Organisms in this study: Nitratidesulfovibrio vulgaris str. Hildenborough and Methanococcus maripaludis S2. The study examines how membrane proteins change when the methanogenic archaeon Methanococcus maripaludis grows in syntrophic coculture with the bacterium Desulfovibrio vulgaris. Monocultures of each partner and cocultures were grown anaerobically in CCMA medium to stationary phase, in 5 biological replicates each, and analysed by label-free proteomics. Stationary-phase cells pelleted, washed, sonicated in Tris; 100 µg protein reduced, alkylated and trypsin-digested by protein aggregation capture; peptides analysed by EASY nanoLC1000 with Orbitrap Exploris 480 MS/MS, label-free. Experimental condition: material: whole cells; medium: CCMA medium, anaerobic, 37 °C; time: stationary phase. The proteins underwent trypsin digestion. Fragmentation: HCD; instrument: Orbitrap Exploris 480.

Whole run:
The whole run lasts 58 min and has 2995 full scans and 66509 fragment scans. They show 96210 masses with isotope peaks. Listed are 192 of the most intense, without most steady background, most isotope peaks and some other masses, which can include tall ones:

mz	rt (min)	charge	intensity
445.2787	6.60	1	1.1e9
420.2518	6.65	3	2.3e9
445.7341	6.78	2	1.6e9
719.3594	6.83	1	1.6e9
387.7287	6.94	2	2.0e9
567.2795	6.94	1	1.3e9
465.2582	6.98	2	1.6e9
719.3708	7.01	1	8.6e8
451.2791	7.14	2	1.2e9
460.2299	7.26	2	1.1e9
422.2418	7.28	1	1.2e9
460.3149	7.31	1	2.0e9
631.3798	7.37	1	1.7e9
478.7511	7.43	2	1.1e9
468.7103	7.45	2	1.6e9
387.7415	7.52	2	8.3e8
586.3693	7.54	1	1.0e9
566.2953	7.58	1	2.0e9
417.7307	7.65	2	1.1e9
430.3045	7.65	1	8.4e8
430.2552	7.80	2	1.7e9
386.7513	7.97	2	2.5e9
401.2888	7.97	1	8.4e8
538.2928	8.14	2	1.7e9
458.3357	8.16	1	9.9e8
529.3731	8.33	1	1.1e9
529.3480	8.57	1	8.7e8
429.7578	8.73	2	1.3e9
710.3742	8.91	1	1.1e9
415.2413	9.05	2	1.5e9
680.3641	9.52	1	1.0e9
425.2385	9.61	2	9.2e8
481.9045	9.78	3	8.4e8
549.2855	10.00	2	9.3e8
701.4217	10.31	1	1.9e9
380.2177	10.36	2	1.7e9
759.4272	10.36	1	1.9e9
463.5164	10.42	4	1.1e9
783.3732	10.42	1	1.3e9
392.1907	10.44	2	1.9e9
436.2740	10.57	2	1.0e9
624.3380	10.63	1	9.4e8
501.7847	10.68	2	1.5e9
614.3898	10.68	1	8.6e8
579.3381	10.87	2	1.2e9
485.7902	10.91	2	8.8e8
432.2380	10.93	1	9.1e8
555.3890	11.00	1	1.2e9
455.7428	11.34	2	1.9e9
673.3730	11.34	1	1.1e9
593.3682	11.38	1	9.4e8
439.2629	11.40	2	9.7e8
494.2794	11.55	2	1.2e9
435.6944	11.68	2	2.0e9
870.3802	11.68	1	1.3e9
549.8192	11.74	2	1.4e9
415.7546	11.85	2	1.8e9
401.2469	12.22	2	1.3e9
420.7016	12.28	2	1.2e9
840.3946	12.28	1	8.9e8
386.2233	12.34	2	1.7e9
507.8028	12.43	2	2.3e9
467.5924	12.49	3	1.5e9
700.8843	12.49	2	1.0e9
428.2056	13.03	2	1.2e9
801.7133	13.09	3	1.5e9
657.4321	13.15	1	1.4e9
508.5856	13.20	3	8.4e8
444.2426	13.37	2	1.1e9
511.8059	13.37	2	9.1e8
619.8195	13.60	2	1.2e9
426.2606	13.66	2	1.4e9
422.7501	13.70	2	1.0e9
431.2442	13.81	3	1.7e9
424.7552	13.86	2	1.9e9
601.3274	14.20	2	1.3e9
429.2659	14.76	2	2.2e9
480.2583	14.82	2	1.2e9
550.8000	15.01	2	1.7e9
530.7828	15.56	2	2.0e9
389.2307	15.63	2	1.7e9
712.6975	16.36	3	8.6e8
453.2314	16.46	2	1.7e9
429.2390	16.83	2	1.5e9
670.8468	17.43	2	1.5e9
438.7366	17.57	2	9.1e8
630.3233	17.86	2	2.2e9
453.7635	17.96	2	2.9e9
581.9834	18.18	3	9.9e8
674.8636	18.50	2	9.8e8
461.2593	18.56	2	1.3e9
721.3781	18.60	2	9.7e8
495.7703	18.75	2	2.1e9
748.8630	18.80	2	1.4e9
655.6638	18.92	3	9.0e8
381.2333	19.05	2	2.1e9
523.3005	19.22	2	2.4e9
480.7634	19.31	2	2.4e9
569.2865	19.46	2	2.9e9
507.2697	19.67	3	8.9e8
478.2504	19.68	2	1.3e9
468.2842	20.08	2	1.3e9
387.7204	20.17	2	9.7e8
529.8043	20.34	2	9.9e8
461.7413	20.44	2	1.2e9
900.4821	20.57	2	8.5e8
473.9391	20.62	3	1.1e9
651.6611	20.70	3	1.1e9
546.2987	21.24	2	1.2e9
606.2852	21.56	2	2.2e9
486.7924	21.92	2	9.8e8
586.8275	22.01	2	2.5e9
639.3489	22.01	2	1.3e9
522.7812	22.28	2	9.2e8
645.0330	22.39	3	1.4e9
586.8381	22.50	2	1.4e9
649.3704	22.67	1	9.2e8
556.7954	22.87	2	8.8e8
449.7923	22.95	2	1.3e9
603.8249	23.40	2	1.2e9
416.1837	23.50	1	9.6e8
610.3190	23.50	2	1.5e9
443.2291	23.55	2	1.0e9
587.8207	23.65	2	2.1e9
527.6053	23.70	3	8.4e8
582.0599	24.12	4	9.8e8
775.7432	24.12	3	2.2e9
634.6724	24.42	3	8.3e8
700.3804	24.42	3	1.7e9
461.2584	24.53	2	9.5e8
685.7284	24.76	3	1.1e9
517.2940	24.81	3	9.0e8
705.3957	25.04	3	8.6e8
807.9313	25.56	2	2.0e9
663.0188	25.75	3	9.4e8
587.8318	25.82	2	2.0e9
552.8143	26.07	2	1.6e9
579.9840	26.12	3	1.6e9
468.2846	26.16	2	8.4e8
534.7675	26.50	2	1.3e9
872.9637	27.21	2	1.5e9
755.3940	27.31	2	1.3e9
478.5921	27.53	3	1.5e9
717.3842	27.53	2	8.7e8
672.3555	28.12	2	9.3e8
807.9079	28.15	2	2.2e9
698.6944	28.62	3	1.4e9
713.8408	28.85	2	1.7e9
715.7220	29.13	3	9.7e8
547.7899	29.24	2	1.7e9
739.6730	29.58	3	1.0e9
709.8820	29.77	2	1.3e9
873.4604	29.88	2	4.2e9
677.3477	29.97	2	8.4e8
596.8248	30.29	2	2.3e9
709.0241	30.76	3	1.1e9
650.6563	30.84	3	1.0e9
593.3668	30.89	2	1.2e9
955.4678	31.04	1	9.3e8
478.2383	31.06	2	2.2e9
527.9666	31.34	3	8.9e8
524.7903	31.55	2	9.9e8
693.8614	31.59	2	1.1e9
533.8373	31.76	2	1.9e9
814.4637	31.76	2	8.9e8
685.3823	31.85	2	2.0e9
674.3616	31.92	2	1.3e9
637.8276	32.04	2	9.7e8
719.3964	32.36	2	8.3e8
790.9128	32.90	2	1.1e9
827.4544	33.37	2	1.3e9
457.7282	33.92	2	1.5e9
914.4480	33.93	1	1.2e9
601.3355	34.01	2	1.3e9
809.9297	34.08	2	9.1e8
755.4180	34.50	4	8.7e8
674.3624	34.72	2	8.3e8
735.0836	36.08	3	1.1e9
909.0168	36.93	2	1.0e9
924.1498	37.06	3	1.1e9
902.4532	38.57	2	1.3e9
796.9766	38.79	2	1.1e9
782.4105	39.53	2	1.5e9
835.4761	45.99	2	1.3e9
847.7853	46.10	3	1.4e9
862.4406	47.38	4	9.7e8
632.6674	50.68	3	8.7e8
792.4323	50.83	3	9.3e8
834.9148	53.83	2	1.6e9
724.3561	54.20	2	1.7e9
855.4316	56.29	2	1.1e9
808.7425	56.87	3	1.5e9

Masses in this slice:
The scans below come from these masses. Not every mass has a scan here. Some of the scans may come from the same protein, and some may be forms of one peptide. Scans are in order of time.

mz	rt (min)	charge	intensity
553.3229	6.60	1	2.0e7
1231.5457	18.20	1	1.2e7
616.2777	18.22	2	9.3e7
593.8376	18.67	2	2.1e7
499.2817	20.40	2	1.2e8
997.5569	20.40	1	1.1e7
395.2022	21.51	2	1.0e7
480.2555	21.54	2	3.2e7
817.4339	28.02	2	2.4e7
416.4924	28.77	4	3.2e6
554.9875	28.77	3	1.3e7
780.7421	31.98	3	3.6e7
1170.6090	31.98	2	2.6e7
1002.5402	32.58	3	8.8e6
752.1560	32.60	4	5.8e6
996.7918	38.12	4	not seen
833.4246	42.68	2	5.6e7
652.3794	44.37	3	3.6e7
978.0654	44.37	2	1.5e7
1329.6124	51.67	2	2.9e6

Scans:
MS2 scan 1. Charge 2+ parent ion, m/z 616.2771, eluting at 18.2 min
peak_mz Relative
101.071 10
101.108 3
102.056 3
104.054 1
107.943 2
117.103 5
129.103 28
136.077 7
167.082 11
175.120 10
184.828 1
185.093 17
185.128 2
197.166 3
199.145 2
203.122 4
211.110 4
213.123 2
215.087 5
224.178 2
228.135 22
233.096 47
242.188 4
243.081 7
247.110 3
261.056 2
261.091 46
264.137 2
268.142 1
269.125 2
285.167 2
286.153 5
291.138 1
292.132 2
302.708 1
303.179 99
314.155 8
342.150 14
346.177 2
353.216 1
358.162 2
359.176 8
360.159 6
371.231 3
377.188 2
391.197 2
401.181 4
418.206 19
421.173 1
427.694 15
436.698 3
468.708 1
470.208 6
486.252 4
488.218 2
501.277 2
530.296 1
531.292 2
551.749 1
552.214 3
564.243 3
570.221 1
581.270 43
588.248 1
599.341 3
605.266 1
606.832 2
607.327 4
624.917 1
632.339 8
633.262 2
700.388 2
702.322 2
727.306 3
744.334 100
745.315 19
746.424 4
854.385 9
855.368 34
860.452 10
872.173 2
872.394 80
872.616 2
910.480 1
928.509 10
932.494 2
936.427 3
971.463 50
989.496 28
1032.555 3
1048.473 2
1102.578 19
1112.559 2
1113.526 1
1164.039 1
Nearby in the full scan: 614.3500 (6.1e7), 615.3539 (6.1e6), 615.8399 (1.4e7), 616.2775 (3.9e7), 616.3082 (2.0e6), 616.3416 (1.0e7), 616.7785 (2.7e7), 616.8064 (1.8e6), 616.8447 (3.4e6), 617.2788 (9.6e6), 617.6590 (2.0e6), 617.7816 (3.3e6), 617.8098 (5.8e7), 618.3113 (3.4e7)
Marked peaks: 175.120: y1 +R | 303.179: y2 +Q | 418.206: y3 +D | 581.270: y4 +Y | 291.138: y4++ | 744.334: y5 +Y | 872.394: y6 +Q | 436.698: y6++ | 971.463: y7 +V | 551.749: y8++ +M | 261.091: b2 +EM | 360.159: b3 +V | 488.218: b4 +Q | 285.167: y2-H2O | 286.153: y2-NH3 | 401.181: y3-NH3 | 564.243: y4-NH3 | 727.306: y5-NH3 | 854.385: y6-H2O | 855.368: y6-NH3 | 427.694: y6-H2O++ | 243.081: b2-H2O | 342.150: b3-H2O | 470.208: b4-H2O | 102.056: a1 | 233.096: a2 | 228.135: internal VQ | 264.137: internal QY-CO | 292.132: internal QY | 359.176: internal MVQ | 391.197: internal VQY | 570.221: internal QYYD | 101.071: imm. Q | 104.054: imm. M | 136.077: imm. Y
Proposed peptide: EMVQYYDQR
Conf.: secure, 99%
Another precursor seems to contribute: KLEDLTIDQR [z=2] - 242.188: b2 | 371.231: b3 | 531.292: y4 | 599.341: b5 | 632.339: y5 | 700.388: b6 | 860.452: y7 | 989.496: y8 | 1102.578: y9

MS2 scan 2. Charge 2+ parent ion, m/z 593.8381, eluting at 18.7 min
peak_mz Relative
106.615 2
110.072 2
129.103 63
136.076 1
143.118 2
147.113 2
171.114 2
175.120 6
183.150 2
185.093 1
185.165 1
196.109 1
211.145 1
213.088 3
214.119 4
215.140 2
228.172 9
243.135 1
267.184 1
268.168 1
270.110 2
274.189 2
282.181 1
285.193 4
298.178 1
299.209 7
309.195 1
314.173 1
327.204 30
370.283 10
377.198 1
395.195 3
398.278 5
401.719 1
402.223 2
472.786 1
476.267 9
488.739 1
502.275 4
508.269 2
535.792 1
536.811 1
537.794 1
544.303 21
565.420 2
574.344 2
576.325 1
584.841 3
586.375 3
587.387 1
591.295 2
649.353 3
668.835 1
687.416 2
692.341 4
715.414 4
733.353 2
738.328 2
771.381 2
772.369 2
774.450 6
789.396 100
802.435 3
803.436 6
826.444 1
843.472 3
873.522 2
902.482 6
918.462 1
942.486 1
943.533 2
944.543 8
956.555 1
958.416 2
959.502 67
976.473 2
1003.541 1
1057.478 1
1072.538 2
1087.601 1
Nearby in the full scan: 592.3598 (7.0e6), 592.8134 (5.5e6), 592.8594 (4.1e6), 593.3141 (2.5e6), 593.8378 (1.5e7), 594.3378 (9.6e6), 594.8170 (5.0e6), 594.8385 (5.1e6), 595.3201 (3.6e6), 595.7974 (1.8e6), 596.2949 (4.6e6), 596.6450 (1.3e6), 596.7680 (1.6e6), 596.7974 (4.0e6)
Marked peaks: 175.120: y1 +R | 377.198: y3 +MA | 476.267: y4 +V | 591.295: y5 +D | 692.341: y6 +T | 789.396: y7 +P | 902.482: y8 +L | 959.502: y9 +G | 1087.601: y10 +K | 544.303: y10++ | 228.172: b2 +VK | 285.193: b3 +G | 398.278: b4 +L | 771.381: y7-H2O | 772.369: y7-NH3 | 535.792: y10-NH3++ | 211.145: b2-NH3 | 267.184: b3-H2O | 268.168: b3-NH3 | 370.283: a4 | 143.118: internal GL-CO | 171.114: internal GL | 299.209: internal KGL
Proposed peptide: VKGLPTDVMAR
Conf.: secure, 99%

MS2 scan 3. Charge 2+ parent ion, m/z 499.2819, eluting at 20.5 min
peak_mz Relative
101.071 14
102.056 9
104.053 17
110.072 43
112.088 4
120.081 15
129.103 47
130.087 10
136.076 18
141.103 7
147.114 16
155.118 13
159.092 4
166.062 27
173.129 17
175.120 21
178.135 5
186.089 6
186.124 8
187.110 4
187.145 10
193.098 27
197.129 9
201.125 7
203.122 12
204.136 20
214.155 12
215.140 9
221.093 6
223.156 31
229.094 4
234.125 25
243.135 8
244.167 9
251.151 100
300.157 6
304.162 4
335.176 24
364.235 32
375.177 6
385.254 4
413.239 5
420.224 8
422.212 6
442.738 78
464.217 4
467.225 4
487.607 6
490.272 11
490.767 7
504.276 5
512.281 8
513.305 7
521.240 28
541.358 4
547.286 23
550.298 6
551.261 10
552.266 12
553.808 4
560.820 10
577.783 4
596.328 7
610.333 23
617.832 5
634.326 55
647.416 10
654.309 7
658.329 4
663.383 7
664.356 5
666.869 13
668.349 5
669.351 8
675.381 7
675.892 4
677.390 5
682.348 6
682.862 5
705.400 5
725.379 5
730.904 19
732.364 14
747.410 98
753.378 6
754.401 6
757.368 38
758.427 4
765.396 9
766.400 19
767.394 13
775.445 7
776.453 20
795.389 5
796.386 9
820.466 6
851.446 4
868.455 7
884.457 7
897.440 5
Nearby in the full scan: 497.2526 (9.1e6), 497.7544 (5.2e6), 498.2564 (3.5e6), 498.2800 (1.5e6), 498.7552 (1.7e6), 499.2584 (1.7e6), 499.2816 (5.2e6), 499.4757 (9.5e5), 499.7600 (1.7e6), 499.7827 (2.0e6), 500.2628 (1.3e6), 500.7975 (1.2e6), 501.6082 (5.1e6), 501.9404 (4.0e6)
Marked peaks: 147.114: y1 +K | 204.136: y2 +G | 335.176: y3 +M | 464.217: y4 +E | 521.240: y5 +G | 634.326: y6 +L | 747.410: y7 +I | 442.738: y8++ +H | 251.151: b2 +LH | 364.235: b3 +I | 663.383: b6 +LGE | 851.446: b8 +MG | 129.103: y1-H2O | 130.087: y1-NH3 | 186.124: y2-H2O | 187.110: y2-NH3 | 223.156: a2 | 490.272: p-H2O++ | 490.767: p-NH3++ | 300.157: internal LGE | 413.239: internal ILGE | 102.056: imm. E | 104.053: imm. M | 110.072: imm. H
Proposed peptide: LHILGEMGK
Conf.: secure, 99%

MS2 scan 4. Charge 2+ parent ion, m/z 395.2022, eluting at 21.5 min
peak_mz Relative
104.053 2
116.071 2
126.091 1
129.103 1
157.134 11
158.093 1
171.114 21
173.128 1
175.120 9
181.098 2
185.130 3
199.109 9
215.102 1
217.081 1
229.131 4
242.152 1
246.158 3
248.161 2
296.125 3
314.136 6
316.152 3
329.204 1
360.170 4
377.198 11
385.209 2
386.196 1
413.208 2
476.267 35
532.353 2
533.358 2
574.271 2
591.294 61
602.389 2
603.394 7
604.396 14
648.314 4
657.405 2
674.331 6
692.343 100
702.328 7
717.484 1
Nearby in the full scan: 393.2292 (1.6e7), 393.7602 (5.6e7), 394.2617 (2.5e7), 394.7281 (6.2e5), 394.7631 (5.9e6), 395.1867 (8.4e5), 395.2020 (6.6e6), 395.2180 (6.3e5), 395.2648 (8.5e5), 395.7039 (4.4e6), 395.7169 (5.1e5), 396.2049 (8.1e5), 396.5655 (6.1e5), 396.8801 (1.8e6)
Against scan 2, the neutral mass is about 397.27 Da lighter. The peaks in common include scan 2's y1, y3, y4, y5 and y6.
Marked peaks: 175.120: y1 +R | 246.158: y2 +A | 377.198: y3 +M | 476.267: y4 +V | 591.294: y5 +D | 692.343: y6 +T | 199.109: b2 +PT | 314.136: b3 +D | 413.208: b4 +V | 158.093: y1-NH3 | 229.131: y2-NH3 | 360.170: y3-NH3 | 574.271: y5-NH3 | 674.331: y6-H2O | 181.098: b2-H2O | 296.125: b3-H2O | 171.114: a2 | 385.209: a4 | 386.196: p-H2O++ | 215.102: internal DV | 217.081: internal TD | 316.152: internal TDV | 104.053: imm. M
Proposed peptide: PTDVMAR
Conf.: secure, 99%

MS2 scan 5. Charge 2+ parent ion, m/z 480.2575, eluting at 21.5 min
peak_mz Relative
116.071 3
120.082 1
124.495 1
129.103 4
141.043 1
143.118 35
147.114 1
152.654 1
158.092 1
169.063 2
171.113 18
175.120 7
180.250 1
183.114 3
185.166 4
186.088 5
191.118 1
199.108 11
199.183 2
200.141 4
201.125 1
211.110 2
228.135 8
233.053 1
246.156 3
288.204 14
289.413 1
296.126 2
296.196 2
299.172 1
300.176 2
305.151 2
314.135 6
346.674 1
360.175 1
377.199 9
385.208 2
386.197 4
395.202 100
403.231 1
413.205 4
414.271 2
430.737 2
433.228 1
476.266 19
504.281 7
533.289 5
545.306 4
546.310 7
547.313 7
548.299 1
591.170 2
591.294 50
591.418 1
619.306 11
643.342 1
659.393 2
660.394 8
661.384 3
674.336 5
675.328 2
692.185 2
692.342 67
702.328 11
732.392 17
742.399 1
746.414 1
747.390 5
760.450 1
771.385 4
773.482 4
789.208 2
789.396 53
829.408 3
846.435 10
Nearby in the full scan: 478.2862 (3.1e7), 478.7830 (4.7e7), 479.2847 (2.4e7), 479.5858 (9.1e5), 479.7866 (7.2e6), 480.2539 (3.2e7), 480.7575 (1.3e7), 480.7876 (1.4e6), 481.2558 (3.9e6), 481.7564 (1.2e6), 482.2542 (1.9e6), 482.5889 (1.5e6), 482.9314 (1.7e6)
Against scan 4, this peptide measures about 170.11 Da heavier. Shared peaks include scan 4's y1, y2, y3, y4, y5 and y6.
Marked peaks: 175.120: y1 +R | 246.156: y2 +A | 377.199: y3 +M | 476.266: y4 +V | 591.294: y5 +D | 692.342: y6 +T | 346.674: y6++ | 789.396: y7 +P | 395.202: y7++ | 171.113: b2 +GL | 158.092: y1-NH3 | 360.175: y3-NH3 | 674.336: y6-H2O | 771.385: y7-H2O | 386.197: y7-H2O++ | 143.118: a2 | 199.108: internal PT | 296.126: internal PTD-H2O | 314.135: internal PTD | 413.205: internal PTDV
Proposed peptide: GLPTDVMAR
Conf.: secure, 99%
Another precursor seems to contribute: INIDTDIR [z=2] - 228.135: b2 | 288.204: y2 | 403.231: y3 | 504.281: y4 | 619.306: y5 | 732.392: y6 | 846.435: y7

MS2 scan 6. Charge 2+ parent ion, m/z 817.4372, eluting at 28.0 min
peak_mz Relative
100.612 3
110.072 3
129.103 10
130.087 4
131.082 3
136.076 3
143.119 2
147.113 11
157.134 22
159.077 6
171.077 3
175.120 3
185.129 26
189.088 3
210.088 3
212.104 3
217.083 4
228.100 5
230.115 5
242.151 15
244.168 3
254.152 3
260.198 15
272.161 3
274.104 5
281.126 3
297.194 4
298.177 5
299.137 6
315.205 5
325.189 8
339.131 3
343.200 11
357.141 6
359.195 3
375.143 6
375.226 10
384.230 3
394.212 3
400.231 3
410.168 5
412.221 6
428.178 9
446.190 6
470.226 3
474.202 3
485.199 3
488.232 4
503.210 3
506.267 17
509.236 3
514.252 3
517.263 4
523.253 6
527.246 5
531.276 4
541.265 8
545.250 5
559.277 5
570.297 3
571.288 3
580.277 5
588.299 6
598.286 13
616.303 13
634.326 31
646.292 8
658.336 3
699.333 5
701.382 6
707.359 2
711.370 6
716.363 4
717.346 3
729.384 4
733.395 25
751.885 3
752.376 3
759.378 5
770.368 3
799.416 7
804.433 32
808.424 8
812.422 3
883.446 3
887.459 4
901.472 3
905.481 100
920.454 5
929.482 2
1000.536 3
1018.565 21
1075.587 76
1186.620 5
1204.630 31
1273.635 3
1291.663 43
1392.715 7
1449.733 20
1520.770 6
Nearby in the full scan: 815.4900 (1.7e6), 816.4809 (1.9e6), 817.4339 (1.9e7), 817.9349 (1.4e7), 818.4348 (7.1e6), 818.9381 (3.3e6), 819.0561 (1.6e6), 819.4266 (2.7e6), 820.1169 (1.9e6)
Marked peaks: 147.113: y1 +K | 260.198: y2 +I | 375.226: y3 +D | 506.267: y4 +M | 634.326: y5 +Q | 733.395: y6 +V | 804.433: y7 +A | 905.481: y8 +T | 1018.565: y9 +I | 1075.587: y10 +G | 1204.630: y11 +E | 1291.663: y12 +S | 1392.715: y13 +T | 1449.733: y14 +G | 1520.770: y15 +A | 185.129: b2 +IA | 242.151: b3 +G | 343.200: b4 +T | 559.277: b6 +SE | 729.384: b8 +GI | 901.472: b10 +TA | 1000.536: b11 +V | 129.103: y1-H2O | 130.087: y1-NH3 | 716.363: y6-NH3 | 1186.620: y11-H2O | 751.885: y15-H2O++ | 752.376: y15-NH3++ | 325.189: b4-H2O | 412.221: b5-H2O | 541.265: b6-H2O | 598.286: b7-H2O | 711.370: b8-H2O | 812.422: b9-H2O | 157.134: a2 | 315.205: a4 | 531.276: a6 | 701.382: a8 | 808.424: p-H2O++ | 131.082: internal GT-CO | 159.077: internal GT | 171.077: internal TS-H2O | 189.088: internal TS | 212.104: internal AGT-H2O | 217.083: internal SE | 230.115: internal AGT | 254.152: internal GIT-H2O | 272.161: internal GIT | 274.104: internal SEG | 474.202: internal VQMD
Proposed peptide: IAGTSEGITAVQMDIK
Conf.: secure, 99%

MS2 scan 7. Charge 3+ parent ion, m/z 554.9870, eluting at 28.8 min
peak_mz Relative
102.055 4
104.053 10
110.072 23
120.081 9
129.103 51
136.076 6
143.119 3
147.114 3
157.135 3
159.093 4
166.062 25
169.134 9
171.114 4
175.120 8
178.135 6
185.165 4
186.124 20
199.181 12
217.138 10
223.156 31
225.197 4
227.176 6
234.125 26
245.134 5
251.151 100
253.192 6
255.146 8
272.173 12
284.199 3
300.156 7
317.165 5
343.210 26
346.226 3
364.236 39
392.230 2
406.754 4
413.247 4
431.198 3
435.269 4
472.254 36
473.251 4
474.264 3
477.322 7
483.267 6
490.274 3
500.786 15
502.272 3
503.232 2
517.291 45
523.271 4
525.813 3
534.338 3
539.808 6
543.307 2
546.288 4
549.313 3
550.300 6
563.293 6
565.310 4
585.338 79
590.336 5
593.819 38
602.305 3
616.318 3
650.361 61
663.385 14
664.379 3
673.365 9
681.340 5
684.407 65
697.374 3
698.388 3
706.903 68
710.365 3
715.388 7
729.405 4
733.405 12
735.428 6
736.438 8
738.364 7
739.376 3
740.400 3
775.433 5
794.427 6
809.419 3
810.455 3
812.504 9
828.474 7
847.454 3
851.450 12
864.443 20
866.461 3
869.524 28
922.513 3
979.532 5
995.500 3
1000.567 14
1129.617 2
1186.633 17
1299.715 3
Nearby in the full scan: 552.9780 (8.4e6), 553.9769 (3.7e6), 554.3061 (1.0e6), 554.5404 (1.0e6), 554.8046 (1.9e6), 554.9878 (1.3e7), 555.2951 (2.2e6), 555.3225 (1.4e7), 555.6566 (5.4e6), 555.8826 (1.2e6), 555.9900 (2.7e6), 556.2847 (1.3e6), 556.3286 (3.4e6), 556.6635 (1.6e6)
Relative to scan 3, this peptide measures about 665.39 Da heavier. Shared peaks include that scan's b2, b3, b6 and b8. Shifted by that mass: scan 3's y1 to 812.504 (y7 here), y2 to 869.524 (y8 here), y3 to 1000.567 (y9 here), y4 to 1129.617 (y10 here), y5 to 1186.633 (y11 here).
Marked peaks: 175.120: y1 +R | 272.173: y2 +P | 343.210: y3 +A | 472.254: y4 +E | 585.338: y5 +L | 684.407: y6 +V | 812.504: y7 +K | 406.754: y7++ | 869.524: y8 +G | 435.269: y8++ | 1000.567: y9 +M | 500.786: y9++ | 1129.617: y10 +E | 565.310: y10++ | 1186.633: y11 +G | 593.819: y11++ | 1299.715: y12 +L | 650.361: y12++ | 706.903: y13++ +I | 775.433: y14++ +H | 517.291: y14+++ | 251.151: b2 +LH | 364.236: b3 +I | 477.322: b4 +L | 534.338: b5 +G | 663.385: b6 +E | 794.427: b7 +M | 851.450: b8 +G | 490.274: b9++ +K | 539.808: b10++ +V | 255.146: y2-NH3 | 698.388: y13-NH3++ | 346.226: b3-H2O | 223.156: a2 | 549.313: p-NH3+++ | 143.119: internal LG-CO | 171.114: internal LG | 186.124: internal GK | 199.181: internal IL-CO | 227.176: internal IL | 284.199: internal ILG | 300.156: internal LGE | 317.165: internal MGK | 431.198: internal LGEM | 102.055: imm. E | 104.053: imm. M | 110.072: imm. H
Proposed peptide: LHILGEMGKVLEAPR
Conf.: secure, 99%

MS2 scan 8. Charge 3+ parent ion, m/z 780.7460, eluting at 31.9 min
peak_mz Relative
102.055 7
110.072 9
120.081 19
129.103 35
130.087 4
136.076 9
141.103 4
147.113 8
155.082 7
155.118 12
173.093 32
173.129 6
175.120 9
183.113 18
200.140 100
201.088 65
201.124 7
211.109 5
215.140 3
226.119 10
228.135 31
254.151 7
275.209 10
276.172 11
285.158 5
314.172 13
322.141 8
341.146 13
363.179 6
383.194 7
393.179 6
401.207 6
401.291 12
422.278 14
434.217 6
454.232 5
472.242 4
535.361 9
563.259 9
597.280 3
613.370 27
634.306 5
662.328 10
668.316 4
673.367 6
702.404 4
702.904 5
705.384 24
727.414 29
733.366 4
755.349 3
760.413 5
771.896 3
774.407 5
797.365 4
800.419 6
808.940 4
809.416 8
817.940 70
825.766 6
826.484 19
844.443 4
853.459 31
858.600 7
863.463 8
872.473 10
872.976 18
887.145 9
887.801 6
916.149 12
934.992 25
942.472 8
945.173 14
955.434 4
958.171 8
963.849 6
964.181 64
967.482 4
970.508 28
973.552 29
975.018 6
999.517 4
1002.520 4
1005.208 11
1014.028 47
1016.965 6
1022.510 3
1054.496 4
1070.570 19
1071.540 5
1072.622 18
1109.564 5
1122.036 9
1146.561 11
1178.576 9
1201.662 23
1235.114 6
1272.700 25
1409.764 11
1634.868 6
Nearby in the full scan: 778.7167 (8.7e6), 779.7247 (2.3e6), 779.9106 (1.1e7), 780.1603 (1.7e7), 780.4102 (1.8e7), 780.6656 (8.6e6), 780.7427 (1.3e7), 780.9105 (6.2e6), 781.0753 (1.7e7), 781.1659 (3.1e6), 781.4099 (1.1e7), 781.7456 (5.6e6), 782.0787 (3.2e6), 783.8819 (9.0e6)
Marked peaks: 175.120: y1 +R | 401.291: y3 +II | 613.370: y5 +PD | 727.414: y6 +N | 826.484: y7 +V | 973.552: y8 +F | 1072.622: y9 +V | 1201.662: y10 +E | 1272.700: y11 +A | 1409.764: y12 +H | 705.384: y12++ | 1634.868: y14 +PQ | 817.940: y14++ | 853.459: y15++ +A | 934.992: y16++ +Y | 970.508: y17++ +A | 1014.028: y18++ +S | 1070.570: y19++ +L | 201.088: b2 +AE | 314.172: b3 +L | 401.207: b4 +S | 472.242: b5 +A | 760.413: y13-H2O++ | 808.940: y14-H2O++ | 383.194: b4-H2O | 454.232: b5-H2O | 173.093: a2 | 173.129: internal LS-CO | 183.113: internal LS-H2O | 201.124: internal LS | 226.119: internal PQ | 322.141: internal SAY | 363.179: internal PQH | 393.179: internal SAYA | 434.217: internal APQH | 563.259: internal PQHAE | 662.328: internal PQHAEV | 102.055: imm. E | 110.072: imm. H | 120.081: imm. F | 136.076: imm. Y
Proposed peptide: AELSAYAPQHAEVFVNPDIIR
Conf.: secure, 99%

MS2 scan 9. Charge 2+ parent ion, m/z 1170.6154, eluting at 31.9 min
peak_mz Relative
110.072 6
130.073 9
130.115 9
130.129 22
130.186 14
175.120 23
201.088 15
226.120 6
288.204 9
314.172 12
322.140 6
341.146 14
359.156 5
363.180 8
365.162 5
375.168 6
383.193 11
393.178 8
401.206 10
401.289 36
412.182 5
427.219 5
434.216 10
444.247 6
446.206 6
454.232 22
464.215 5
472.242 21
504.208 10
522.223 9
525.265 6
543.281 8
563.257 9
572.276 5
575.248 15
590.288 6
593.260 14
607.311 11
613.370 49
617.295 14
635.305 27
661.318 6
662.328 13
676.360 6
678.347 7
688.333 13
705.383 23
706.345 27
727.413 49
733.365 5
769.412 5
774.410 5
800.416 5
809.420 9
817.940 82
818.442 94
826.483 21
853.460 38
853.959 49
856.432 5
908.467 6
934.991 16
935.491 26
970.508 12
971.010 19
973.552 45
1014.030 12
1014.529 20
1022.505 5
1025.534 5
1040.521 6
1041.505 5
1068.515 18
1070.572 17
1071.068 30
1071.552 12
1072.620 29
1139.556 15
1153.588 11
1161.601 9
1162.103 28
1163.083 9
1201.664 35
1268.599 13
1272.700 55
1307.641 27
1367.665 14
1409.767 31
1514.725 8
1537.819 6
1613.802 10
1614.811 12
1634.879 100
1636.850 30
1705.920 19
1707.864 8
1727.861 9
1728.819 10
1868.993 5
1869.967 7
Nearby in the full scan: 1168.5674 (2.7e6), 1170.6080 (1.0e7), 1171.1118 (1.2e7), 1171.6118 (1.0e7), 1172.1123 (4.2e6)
The same neutral mass as scan 8, at another charge and at about the same time. Recurring here: that scan's y12++, y14, y14++, y15++, y16++, y17++, y18++ and y19++.
Marked peaks: 175.120: y1 +R | 288.204: y2 +I | 401.289: y3 +I | 613.370: y5 +PD | 727.413: y6 +N | 826.483: y7 +V | 973.552: y8 +F | 1072.620: y9 +V | 1201.664: y10 +E | 1272.700: y11 +A | 1409.767: y12 +H | 705.383: y12++ | 1537.819: y13 +Q | 769.412: y13++ | 1634.879: y14 +P | 817.940: y14++ | 1705.920: y15 +A | 853.460: y15++ | 934.991: y16++ +Y | 970.508: y17++ +A | 1014.030: y18++ +S | 1070.572: y19++ +L | 201.088: b2 +AE | 314.172: b3 +L | 401.206: b4 +S | 472.242: b5 +A | 635.305: b6 +Y | 706.345: b7 +A | 1068.515: b10 +PQH | 1139.556: b11 +A | 1268.599: b12 +E | 1367.665: b13 +V | 1514.725: b14 +F | 1613.802: b15 +V | 1727.861: b16 +N | 809.420: y14-NH3++ | 383.193: b4-H2O | 454.232: b5-H2O | 617.295: b6-H2O | 688.333: b7-H2O | 444.247: a5 | 607.311: a6 | 678.347: a7 | 1040.521: a10 | 1161.601: p-H2O++ | 1162.103: p-NH3++ | 226.120: internal PQ | 322.140: internal SAY | 363.180: internal PQH | 393.178: internal SAYA | 434.216: internal APQH | 563.257: internal PQHAE | 662.328: internal PQHAEV | 110.072: imm. H | 818.442: y14++ isotope | 853.959: y15++ isotope | 935.491: y16++ isotope | 971.010: y17++ isotope | 1014.529: y18++ isotope | 1071.068: y19++ isotope | 1614.811: b15 isotope
Proposed peptide: AELSAYAPQHAEVFVNPDIIR
Conf.: secure, 99%

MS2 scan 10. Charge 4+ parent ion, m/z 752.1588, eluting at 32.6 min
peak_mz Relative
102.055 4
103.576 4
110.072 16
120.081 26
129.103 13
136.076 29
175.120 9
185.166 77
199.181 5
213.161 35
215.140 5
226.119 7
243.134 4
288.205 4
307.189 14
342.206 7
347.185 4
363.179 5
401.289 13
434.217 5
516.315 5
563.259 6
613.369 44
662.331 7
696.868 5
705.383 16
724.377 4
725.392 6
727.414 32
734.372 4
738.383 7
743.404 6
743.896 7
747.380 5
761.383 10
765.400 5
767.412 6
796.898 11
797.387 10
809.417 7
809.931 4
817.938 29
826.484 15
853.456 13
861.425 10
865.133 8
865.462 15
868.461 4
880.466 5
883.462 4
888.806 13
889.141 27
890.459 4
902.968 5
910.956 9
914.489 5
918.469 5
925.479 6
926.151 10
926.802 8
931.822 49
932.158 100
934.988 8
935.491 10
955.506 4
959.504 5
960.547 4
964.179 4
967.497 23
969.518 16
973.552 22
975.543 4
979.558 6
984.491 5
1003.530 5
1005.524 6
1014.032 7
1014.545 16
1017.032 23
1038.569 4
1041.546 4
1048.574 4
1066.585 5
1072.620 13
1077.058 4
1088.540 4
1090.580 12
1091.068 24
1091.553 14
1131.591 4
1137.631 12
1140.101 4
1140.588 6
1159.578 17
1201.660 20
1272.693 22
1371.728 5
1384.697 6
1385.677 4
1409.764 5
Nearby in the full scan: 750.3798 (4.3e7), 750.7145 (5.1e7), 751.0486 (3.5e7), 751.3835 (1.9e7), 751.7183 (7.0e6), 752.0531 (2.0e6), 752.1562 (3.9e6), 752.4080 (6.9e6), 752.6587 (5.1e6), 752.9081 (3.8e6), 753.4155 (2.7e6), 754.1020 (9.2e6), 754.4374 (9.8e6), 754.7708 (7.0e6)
Against scan 9, the neutral mass is about 665.39 Da heavier. The peaks in common include that scan's y10, y11, y12, y12++, y14++, y15++, y16++ and y18++. Shifted by that mass: that scan's b3 to 979.558 (b9 here), b4 to 1066.585 (b10 here), b5 to 1137.631 (b11 here), b7 to 1371.728 (b13 here).
Marked peaks: 175.120: y1 +R | 288.205: y2 +I | 401.289: y3 +I | 516.315: y4 +D | 613.369: y5 +P | 307.189: y5++ | 727.414: y6 +N | 826.484: y7 +V | 973.552: y8 +F | 1072.620: y9 +V | 1201.660: y10 +E | 1272.693: y11 +A | 1409.764: y12 +H | 705.383: y12++ | 817.938: y14++ +PQ | 853.456: y15++ +A | 934.988: y16++ +Y | 1014.032: y18++ +SA | 865.133: y23+++ | 888.806: y24+++ +A | 931.822: y25+++ +E | 969.518: y26+++ +L | 213.161: b2 +VL | 342.206: b3 +E | 979.558: b9 | 1066.585: b10 +S | 1137.631: b11 +A | 1371.728: b13 +YA | 902.968: b17++ | 967.497: b18++ +E | 1017.032: b19++ +V | 1090.580: b20++ +F | 1140.101: b21++ +V | 696.868: y12-NH3++ | 809.417: y14-NH3++ | 1005.524: y18-NH3++ | 1048.574: b10-H2O | 1131.591: b21-NH3++ | 185.166: a2 | 215.140: internal LE-CO | 226.119: internal PQ | 243.134: internal LE | 363.179: internal PQH | 434.217: internal APQH | 563.259: internal PQHAE | 662.331: internal PQHAEV | 102.055: imm. E | 110.072: imm. H | 120.081: imm. F | 136.076: imm. Y | 865.462: y23+++ isotope | 889.141: y24+++ isotope | 932.158: y25+++ isotope | 935.491: y16++ isotope
Proposed peptide: VLEAPRAELSAYAPQHAEVFVNPDIIR
Conf.: secure, 99%

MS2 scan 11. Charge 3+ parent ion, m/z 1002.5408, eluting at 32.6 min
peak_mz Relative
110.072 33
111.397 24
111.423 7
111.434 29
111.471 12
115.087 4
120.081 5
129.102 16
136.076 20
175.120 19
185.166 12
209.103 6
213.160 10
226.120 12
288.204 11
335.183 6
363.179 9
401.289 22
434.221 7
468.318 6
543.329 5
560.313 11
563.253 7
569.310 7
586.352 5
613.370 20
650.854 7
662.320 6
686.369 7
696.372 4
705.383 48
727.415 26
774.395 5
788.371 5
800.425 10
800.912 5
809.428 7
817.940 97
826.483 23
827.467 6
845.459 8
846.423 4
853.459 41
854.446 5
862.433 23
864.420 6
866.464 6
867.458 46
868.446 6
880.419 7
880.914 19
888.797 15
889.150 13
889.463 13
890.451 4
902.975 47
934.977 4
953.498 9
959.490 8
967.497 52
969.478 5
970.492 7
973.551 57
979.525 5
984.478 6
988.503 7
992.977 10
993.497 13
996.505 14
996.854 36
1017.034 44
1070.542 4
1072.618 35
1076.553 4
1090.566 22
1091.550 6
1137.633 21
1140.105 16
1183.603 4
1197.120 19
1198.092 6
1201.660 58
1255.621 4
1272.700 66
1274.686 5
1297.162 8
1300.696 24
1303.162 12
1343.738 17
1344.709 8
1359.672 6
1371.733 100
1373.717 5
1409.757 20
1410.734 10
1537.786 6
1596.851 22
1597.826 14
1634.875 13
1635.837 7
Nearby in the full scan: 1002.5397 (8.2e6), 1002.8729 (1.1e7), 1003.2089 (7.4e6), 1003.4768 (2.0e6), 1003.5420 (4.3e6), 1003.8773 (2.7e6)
Same neutral mass as scan 10, at another charge and at about the same time. Shared peaks include that scan's y8, y9, y10, y11, y12, y12++, y14++ and y15++.
Marked peaks: 175.120: y1 +R | 288.204: y2 +I | 401.289: y3 +I | 613.370: y5 +PD | 727.415: y6 +N | 826.483: y7 +V | 973.551: y8 +F | 1072.618: y9 +V | 1201.660: y10 +E | 1272.700: y11 +A | 1409.757: y12 +H | 705.383: y12++ | 1634.875: y14 +PQ | 817.940: y14++ | 853.459: y15++ +A | 213.160: b2 +VL | 1137.633: b11 | 1300.696: b12 +Y | 650.854: b12++ | 1371.733: b13 +A | 686.369: b13++ | 1596.851: b15 +PQ | 867.458: b16++ +H | 902.975: b17++ +A | 967.497: b18++ +E | 1017.034: b19++ +V | 1090.566: b20++ +F | 1140.105: b21++ +V | 1197.120: b22++ +N | 1303.162: b24++ +PD | 696.372: y12-H2O++ | 809.428: y14-NH3++ | 560.313: b11-H2O++ | 185.166: a2 | 1343.738: a13 | 996.854: p-NH3+++ | 209.103: internal HA | 226.120: internal PQ | 363.179: internal PQH | 110.072: imm. H | 120.081: imm. F | 136.076: imm. Y
Proposed peptide: VLEAPRAELSAYAPQHAEVFVNPDIIR
Conf.: secure, 99%

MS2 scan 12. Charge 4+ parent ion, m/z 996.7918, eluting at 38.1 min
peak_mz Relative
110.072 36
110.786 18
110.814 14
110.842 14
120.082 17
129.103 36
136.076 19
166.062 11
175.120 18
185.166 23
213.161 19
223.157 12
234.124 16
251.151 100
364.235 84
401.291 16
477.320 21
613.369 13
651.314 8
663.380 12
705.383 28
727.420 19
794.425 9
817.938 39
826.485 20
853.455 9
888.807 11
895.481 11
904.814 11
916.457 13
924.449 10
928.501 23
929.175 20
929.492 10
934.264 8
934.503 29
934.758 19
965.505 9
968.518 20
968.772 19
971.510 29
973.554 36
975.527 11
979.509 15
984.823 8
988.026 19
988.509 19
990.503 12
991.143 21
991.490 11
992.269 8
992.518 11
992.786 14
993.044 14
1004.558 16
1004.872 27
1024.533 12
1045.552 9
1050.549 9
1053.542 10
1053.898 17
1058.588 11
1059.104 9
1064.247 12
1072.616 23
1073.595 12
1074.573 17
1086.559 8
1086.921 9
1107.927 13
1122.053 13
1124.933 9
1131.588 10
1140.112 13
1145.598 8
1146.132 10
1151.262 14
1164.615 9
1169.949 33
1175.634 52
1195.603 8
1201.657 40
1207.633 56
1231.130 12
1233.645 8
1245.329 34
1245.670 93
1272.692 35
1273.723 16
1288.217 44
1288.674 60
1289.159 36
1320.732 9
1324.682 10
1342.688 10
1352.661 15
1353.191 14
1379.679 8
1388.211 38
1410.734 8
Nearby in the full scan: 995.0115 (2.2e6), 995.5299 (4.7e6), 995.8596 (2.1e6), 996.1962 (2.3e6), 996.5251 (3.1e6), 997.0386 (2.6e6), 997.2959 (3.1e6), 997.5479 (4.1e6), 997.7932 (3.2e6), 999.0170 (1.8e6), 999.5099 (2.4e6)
Against scan 10, the neutral mass is about 978.53 Da heavier. Shared peaks include scan 10's y8, y9, y10, y11, y12++, y14++, y15++ and y24+++. Shifted by that mass: that scan's b3 to 1320.732 (b12 here).
Marked peaks: 175.120: y1 +R | 401.291: y3 +II | 613.369: y5 +PD | 727.420: y6 +N | 826.485: y7 +V | 973.554: y8 +F | 1072.616: y9 +V | 1201.657: y10 +E | 1272.692: y11 +A | 705.383: y12++ +H | 817.938: y14++ +PQ | 853.455: y15++ +A | 888.807: y24+++ | 1064.247: y29+++ | 1107.927: y30+++ +M | 1169.949: y32+++ +GE | 1207.633: y33+++ +L | 1245.329: y34+++ +I | 968.518: y35++++ +H | 251.151: b2 +LH | 364.235: b3 +I | 477.320: b4 +L | 663.380: b6 +GE | 794.425: b7 +M | 1320.732: b12 | 1058.588: b20++ | 1140.112: b21++ +Y | 1175.634: b22++ +A | 904.814: b25+++ +PQH | 928.501: b26+++ +A | 971.510: b27+++ +E | 1053.542: b29+++ +VF | 1086.559: b30+++ +V | 1288.674: y23-NH3++ | 1388.211: y25-H2O++ | 1131.588: b21-NH3++ | 223.157: a2 | 992.269: p-H2O++++ | 992.518: p-NH3++++ | 185.166: internal VL-CO | 213.161: internal VL | 110.072: imm. H | 120.082: imm. F | 136.076: imm. Y | 968.772: y35++++ isotope | 1245.670: y34+++ isotope
Proposed peptide: LHILGEMGKVLEAPRAELSAYAPQHAEVFVNPDIIR
Conf.: secure, 99%

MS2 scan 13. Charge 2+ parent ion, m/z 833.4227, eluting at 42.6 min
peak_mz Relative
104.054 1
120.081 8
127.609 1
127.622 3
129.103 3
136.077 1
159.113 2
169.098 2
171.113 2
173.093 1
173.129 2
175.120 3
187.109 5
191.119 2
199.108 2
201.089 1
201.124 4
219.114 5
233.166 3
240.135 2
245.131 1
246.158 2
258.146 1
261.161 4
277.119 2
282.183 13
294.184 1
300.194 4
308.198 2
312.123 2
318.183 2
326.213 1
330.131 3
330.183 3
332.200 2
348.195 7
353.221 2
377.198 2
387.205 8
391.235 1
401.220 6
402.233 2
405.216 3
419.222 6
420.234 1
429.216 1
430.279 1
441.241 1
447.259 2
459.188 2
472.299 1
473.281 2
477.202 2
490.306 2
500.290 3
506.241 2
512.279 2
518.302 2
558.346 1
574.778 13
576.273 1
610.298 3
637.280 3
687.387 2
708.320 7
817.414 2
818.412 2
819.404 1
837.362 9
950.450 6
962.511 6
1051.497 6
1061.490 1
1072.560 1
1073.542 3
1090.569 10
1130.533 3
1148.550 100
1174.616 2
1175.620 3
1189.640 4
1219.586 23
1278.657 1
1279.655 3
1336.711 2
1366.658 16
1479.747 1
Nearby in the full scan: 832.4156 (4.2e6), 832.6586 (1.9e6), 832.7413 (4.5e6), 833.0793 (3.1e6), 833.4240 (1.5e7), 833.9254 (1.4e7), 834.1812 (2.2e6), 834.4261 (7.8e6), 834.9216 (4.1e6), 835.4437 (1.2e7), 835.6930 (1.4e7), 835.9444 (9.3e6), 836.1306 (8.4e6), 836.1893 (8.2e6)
Marked peaks: 175.120: y1 +R | 246.158: y2 +A | 377.198: y3 +M | 506.241: y4 +E | 637.280: y5 +M | 708.320: y6 +A | 837.362: y7 +E | 950.450: y8 +L | 1051.497: y9 +T | 1148.550: y10 +P | 574.778: y10++ | 1219.586: y11 +A | 610.298: y11++ | 1366.658: y12 +F | 1479.747: y13 +I | 187.109: b2 +VS | 300.194: b3 +I | 447.259: b4 +F | 518.302: b5 +A | 1130.533: y10-H2O | 169.098: b2-H2O | 282.183: b3-H2O | 500.290: b5-H2O | 159.113: a2 | 490.306: a5 | 171.113: internal PT-CO | 173.093: internal EA-CO | 173.129: internal SI-CO | 191.119: internal FA-CO | 199.108: internal PT | 201.089: internal EA | 201.124: internal SI | 219.114: internal FA | 233.166: internal IF-CO | 261.161: internal IF | 330.183: internal SIF-H2O | 332.200: internal IFA | 348.195: internal SIF | 104.054: imm. M | 120.081: imm. F
Proposed peptide: VSIFAPTLEAMEMAR
Conf.: secure, 99%

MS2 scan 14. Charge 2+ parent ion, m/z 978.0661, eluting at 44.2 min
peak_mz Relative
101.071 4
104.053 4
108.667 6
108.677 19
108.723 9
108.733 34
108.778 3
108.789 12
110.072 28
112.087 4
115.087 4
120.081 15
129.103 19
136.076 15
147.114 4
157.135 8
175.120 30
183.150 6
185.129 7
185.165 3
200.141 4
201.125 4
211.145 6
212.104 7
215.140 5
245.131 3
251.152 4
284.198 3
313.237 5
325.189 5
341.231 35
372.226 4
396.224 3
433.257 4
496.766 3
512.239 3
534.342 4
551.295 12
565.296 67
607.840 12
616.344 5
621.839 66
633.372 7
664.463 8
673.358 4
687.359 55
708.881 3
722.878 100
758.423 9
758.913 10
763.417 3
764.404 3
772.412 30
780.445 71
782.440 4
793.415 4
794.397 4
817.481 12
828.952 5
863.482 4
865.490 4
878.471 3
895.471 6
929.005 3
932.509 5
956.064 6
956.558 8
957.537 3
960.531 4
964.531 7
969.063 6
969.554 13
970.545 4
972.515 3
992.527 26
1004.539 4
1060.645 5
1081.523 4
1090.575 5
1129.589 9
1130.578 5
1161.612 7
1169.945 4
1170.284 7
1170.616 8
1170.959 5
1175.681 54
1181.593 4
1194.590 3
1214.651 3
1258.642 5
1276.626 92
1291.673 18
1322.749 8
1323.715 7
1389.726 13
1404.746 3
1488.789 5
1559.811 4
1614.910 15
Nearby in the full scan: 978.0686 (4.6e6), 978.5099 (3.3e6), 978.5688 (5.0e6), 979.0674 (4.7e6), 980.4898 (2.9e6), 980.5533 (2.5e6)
Marked peaks: 175.120: y1 +R | 633.372: y5 | 780.445: y6 +F | 895.471: y7 +D | 1081.523: y9 +GE | 1291.673: y11 +PL | 1404.746: y12 +L | 1614.910: y14 +PI | 185.129: b2 +AL | 341.231: b3 +R | 1060.645: b10 | 1175.681: b11 +D | 1322.749: b12 +F | 372.226: y3-NH3 | 616.344: y5-NH3 | 763.417: y6-NH3 | 534.342: b5-NH3 | 157.135: a2 | 313.237: a3 | 969.063: p-H2O++ | 969.554: p-NH3++ | 512.239: internal PLGED | 112.087: imm. R-NH3 | 120.081: imm. F
Proposed peptide: ALRPILPLGEDFPFTLR
Conf.: secure, 99%

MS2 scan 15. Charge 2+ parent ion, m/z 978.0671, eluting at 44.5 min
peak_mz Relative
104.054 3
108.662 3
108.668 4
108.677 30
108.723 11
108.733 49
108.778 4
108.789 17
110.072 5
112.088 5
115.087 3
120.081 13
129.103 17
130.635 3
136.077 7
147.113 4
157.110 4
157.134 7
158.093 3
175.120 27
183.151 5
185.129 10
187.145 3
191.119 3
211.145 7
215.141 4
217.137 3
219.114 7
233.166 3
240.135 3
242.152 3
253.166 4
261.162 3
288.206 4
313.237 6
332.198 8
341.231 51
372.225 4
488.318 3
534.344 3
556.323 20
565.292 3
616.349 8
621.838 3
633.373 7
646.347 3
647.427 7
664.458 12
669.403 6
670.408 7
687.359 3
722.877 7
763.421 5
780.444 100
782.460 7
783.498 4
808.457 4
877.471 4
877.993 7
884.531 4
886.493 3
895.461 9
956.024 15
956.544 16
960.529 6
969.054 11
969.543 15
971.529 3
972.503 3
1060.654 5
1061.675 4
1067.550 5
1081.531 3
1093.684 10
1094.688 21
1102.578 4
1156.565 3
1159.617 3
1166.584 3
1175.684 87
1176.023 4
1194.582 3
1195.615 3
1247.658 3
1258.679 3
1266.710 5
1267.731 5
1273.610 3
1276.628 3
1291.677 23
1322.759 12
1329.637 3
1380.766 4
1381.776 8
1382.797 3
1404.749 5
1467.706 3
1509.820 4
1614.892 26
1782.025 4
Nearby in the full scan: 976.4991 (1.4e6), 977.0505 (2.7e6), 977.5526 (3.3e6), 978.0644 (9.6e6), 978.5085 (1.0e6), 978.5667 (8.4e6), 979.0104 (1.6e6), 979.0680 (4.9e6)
Same precursor as scan 14 and at about the same time. The peaks in common include scan 14's y1, y5, y6, y7, y9, y11, y12 and y14.
Marked peaks: 175.120: y1 +R | 288.206: y2 +L | 633.373: y5 +PFT | 780.444: y6 +F | 895.461: y7 +D | 1081.531: y9 +GE | 1291.677: y11 +PL | 646.347: y11++ | 1404.749: y12 +L | 1614.892: y14 +PI | 185.129: b2 +AL | 341.231: b3 +R | 664.458: b6 +PIL | 1060.654: b10 | 1175.684: b11 +D | 1322.759: b12 +F | 157.110: y1-H2O | 158.093: y1-NH3 | 372.225: y3-NH3 | 616.349: y5-NH3 | 763.421: y6-NH3 | 877.471: y7-H2O | 534.344: b5-NH3 | 647.427: b6-NH3 | 157.134: a2 | 313.237: a3 | 969.054: p-H2O++ | 969.543: p-NH3++ | 183.151: internal PI-CO | 187.145: internal TL-CO | 211.145: internal PI | 215.141: internal TL | 112.088: imm. R-NH3 | 120.081: imm. F
Proposed peptide: ALRPILPLGEDFPFTLR
Conf.: secure, 99%

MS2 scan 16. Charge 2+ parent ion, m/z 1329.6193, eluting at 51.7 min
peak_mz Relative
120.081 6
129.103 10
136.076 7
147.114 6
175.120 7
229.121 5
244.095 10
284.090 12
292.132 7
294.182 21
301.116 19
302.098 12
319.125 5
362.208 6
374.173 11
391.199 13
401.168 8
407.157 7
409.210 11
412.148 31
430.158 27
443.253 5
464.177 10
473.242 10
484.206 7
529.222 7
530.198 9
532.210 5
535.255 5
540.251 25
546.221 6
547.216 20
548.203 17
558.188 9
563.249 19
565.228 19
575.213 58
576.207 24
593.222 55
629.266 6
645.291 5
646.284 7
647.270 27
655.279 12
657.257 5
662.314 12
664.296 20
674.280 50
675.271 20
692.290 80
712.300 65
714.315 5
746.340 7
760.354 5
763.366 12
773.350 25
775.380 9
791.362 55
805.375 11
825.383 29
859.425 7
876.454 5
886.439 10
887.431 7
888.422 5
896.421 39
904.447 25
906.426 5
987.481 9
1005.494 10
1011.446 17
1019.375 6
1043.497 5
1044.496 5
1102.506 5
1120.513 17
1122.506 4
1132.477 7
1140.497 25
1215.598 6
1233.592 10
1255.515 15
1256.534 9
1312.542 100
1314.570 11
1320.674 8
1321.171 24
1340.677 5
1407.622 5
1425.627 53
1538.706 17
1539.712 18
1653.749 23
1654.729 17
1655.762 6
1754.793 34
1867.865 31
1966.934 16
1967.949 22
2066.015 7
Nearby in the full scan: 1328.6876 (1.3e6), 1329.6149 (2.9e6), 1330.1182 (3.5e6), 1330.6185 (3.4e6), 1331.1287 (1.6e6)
Marked peaks: 147.114: y1 +K | 294.182: y2 +F | 409.210: y3 +D | 540.251: y4 +M | 655.279: y5 +D | 712.300: y6 +G | 825.383: y7 +L | 896.421: y8 +A | 1011.446: y9 +D | 1140.497: y10 +E | 1255.515: y11 +D | 1312.542: y12 +G | 1425.627: y13 +L | 1538.706: y14 +I | 1653.749: y15 +D | 1754.793: y16 +T | 1867.865: y17 +L | 1966.934: y18 +V | 2066.015: y19 +V | 302.098: b3 +EGD | 430.158: b4 +Q | 593.222: b5 +Y | 692.290: b6 +V | 791.362: b7 +V | 904.447: b8 +L | 1005.494: b9 +T | 1120.513: b10 +D | 1233.592: b11 +I | 129.103: y1-H2O | 391.199: y3-H2O | 1407.622: y13-H2O | 284.090: b3-H2O | 412.148: b4-H2O | 575.213: b5-H2O | 674.280: b6-H2O | 675.271: b6-NH3 | 773.350: b7-H2O | 886.439: b8-H2O | 887.431: b8-NH3 | 987.481: b9-H2O | 1102.506: b10-H2O | 1215.598: b11-H2O | 565.228: a5 | 664.296: a6 | 763.366: a7 | 876.454: a8 | 229.121: internal DI | 244.095: internal DQ | 292.132: internal QY | 301.116: internal GDQ | 362.208: internal YVV | 407.157: internal DQY | 443.253: internal LTDI | 464.177: internal GDQY | 120.081: imm. F | 136.076: imm. Y | 1539.712: y14 isotope | 1967.949: y18 isotope
Proposed peptide: EGDQYVVLTDILGDEDALGDMDFK
Conf.: secure, 99%

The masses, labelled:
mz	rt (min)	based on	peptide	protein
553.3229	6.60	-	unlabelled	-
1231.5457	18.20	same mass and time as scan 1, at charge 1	EMVQYYDQR	pnp
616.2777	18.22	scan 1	EMVQYYDQR	pnp
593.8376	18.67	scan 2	VKGLPTDVMAR	pnp
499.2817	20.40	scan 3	LHILGEMGK	pnp
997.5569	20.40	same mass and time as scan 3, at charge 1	LHILGEMGK	pnp
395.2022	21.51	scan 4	PTDVMAR	pnp
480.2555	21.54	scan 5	GLPTDVMAR	pnp
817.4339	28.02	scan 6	IAGTSEGITAVQMDIK	pnp
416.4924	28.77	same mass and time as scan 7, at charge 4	LHILGEMGKVLEAPR	pnp
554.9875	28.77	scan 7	LHILGEMGKVLEAPR	pnp
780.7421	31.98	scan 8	AELSAYAPQHAEVFVNPDIIR	pnp
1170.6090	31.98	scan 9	AELSAYAPQHAEVFVNPDIIR	pnp
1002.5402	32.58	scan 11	VLEAPRAELSAYAPQHAEVFVNPDIIR	pnp
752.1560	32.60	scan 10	VLEAPRAELSAYAPQHAEVFVNPDIIR	pnp
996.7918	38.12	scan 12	LHILGEMGKVLEAPRAELSAYAPQHAEVFVNPDIIR	pnp
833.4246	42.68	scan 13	VSIFAPTLEAMEMAR	pnp
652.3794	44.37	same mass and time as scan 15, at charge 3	ALRPILPLGEDFPFTLR	pnp
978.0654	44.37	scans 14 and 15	ALRPILPLGEDFPFTLR	pnp
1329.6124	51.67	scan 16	EGDQYVVLTDILGDEDALGDMDFK	pnp

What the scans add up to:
- Scans 1, 2, 3, 4, 5, 6, 7, 8, 9, 10, 11, 12, 13, 14, 15 and 16: 13 peptides of Polyribonucleotide nucleotidyltransferase (pnp, Q72ER6, Nitratidesulfovibrio vulgaris). These scans cover residues 416-432, 477-527, 537-572 and 601-624 of its 760 residues.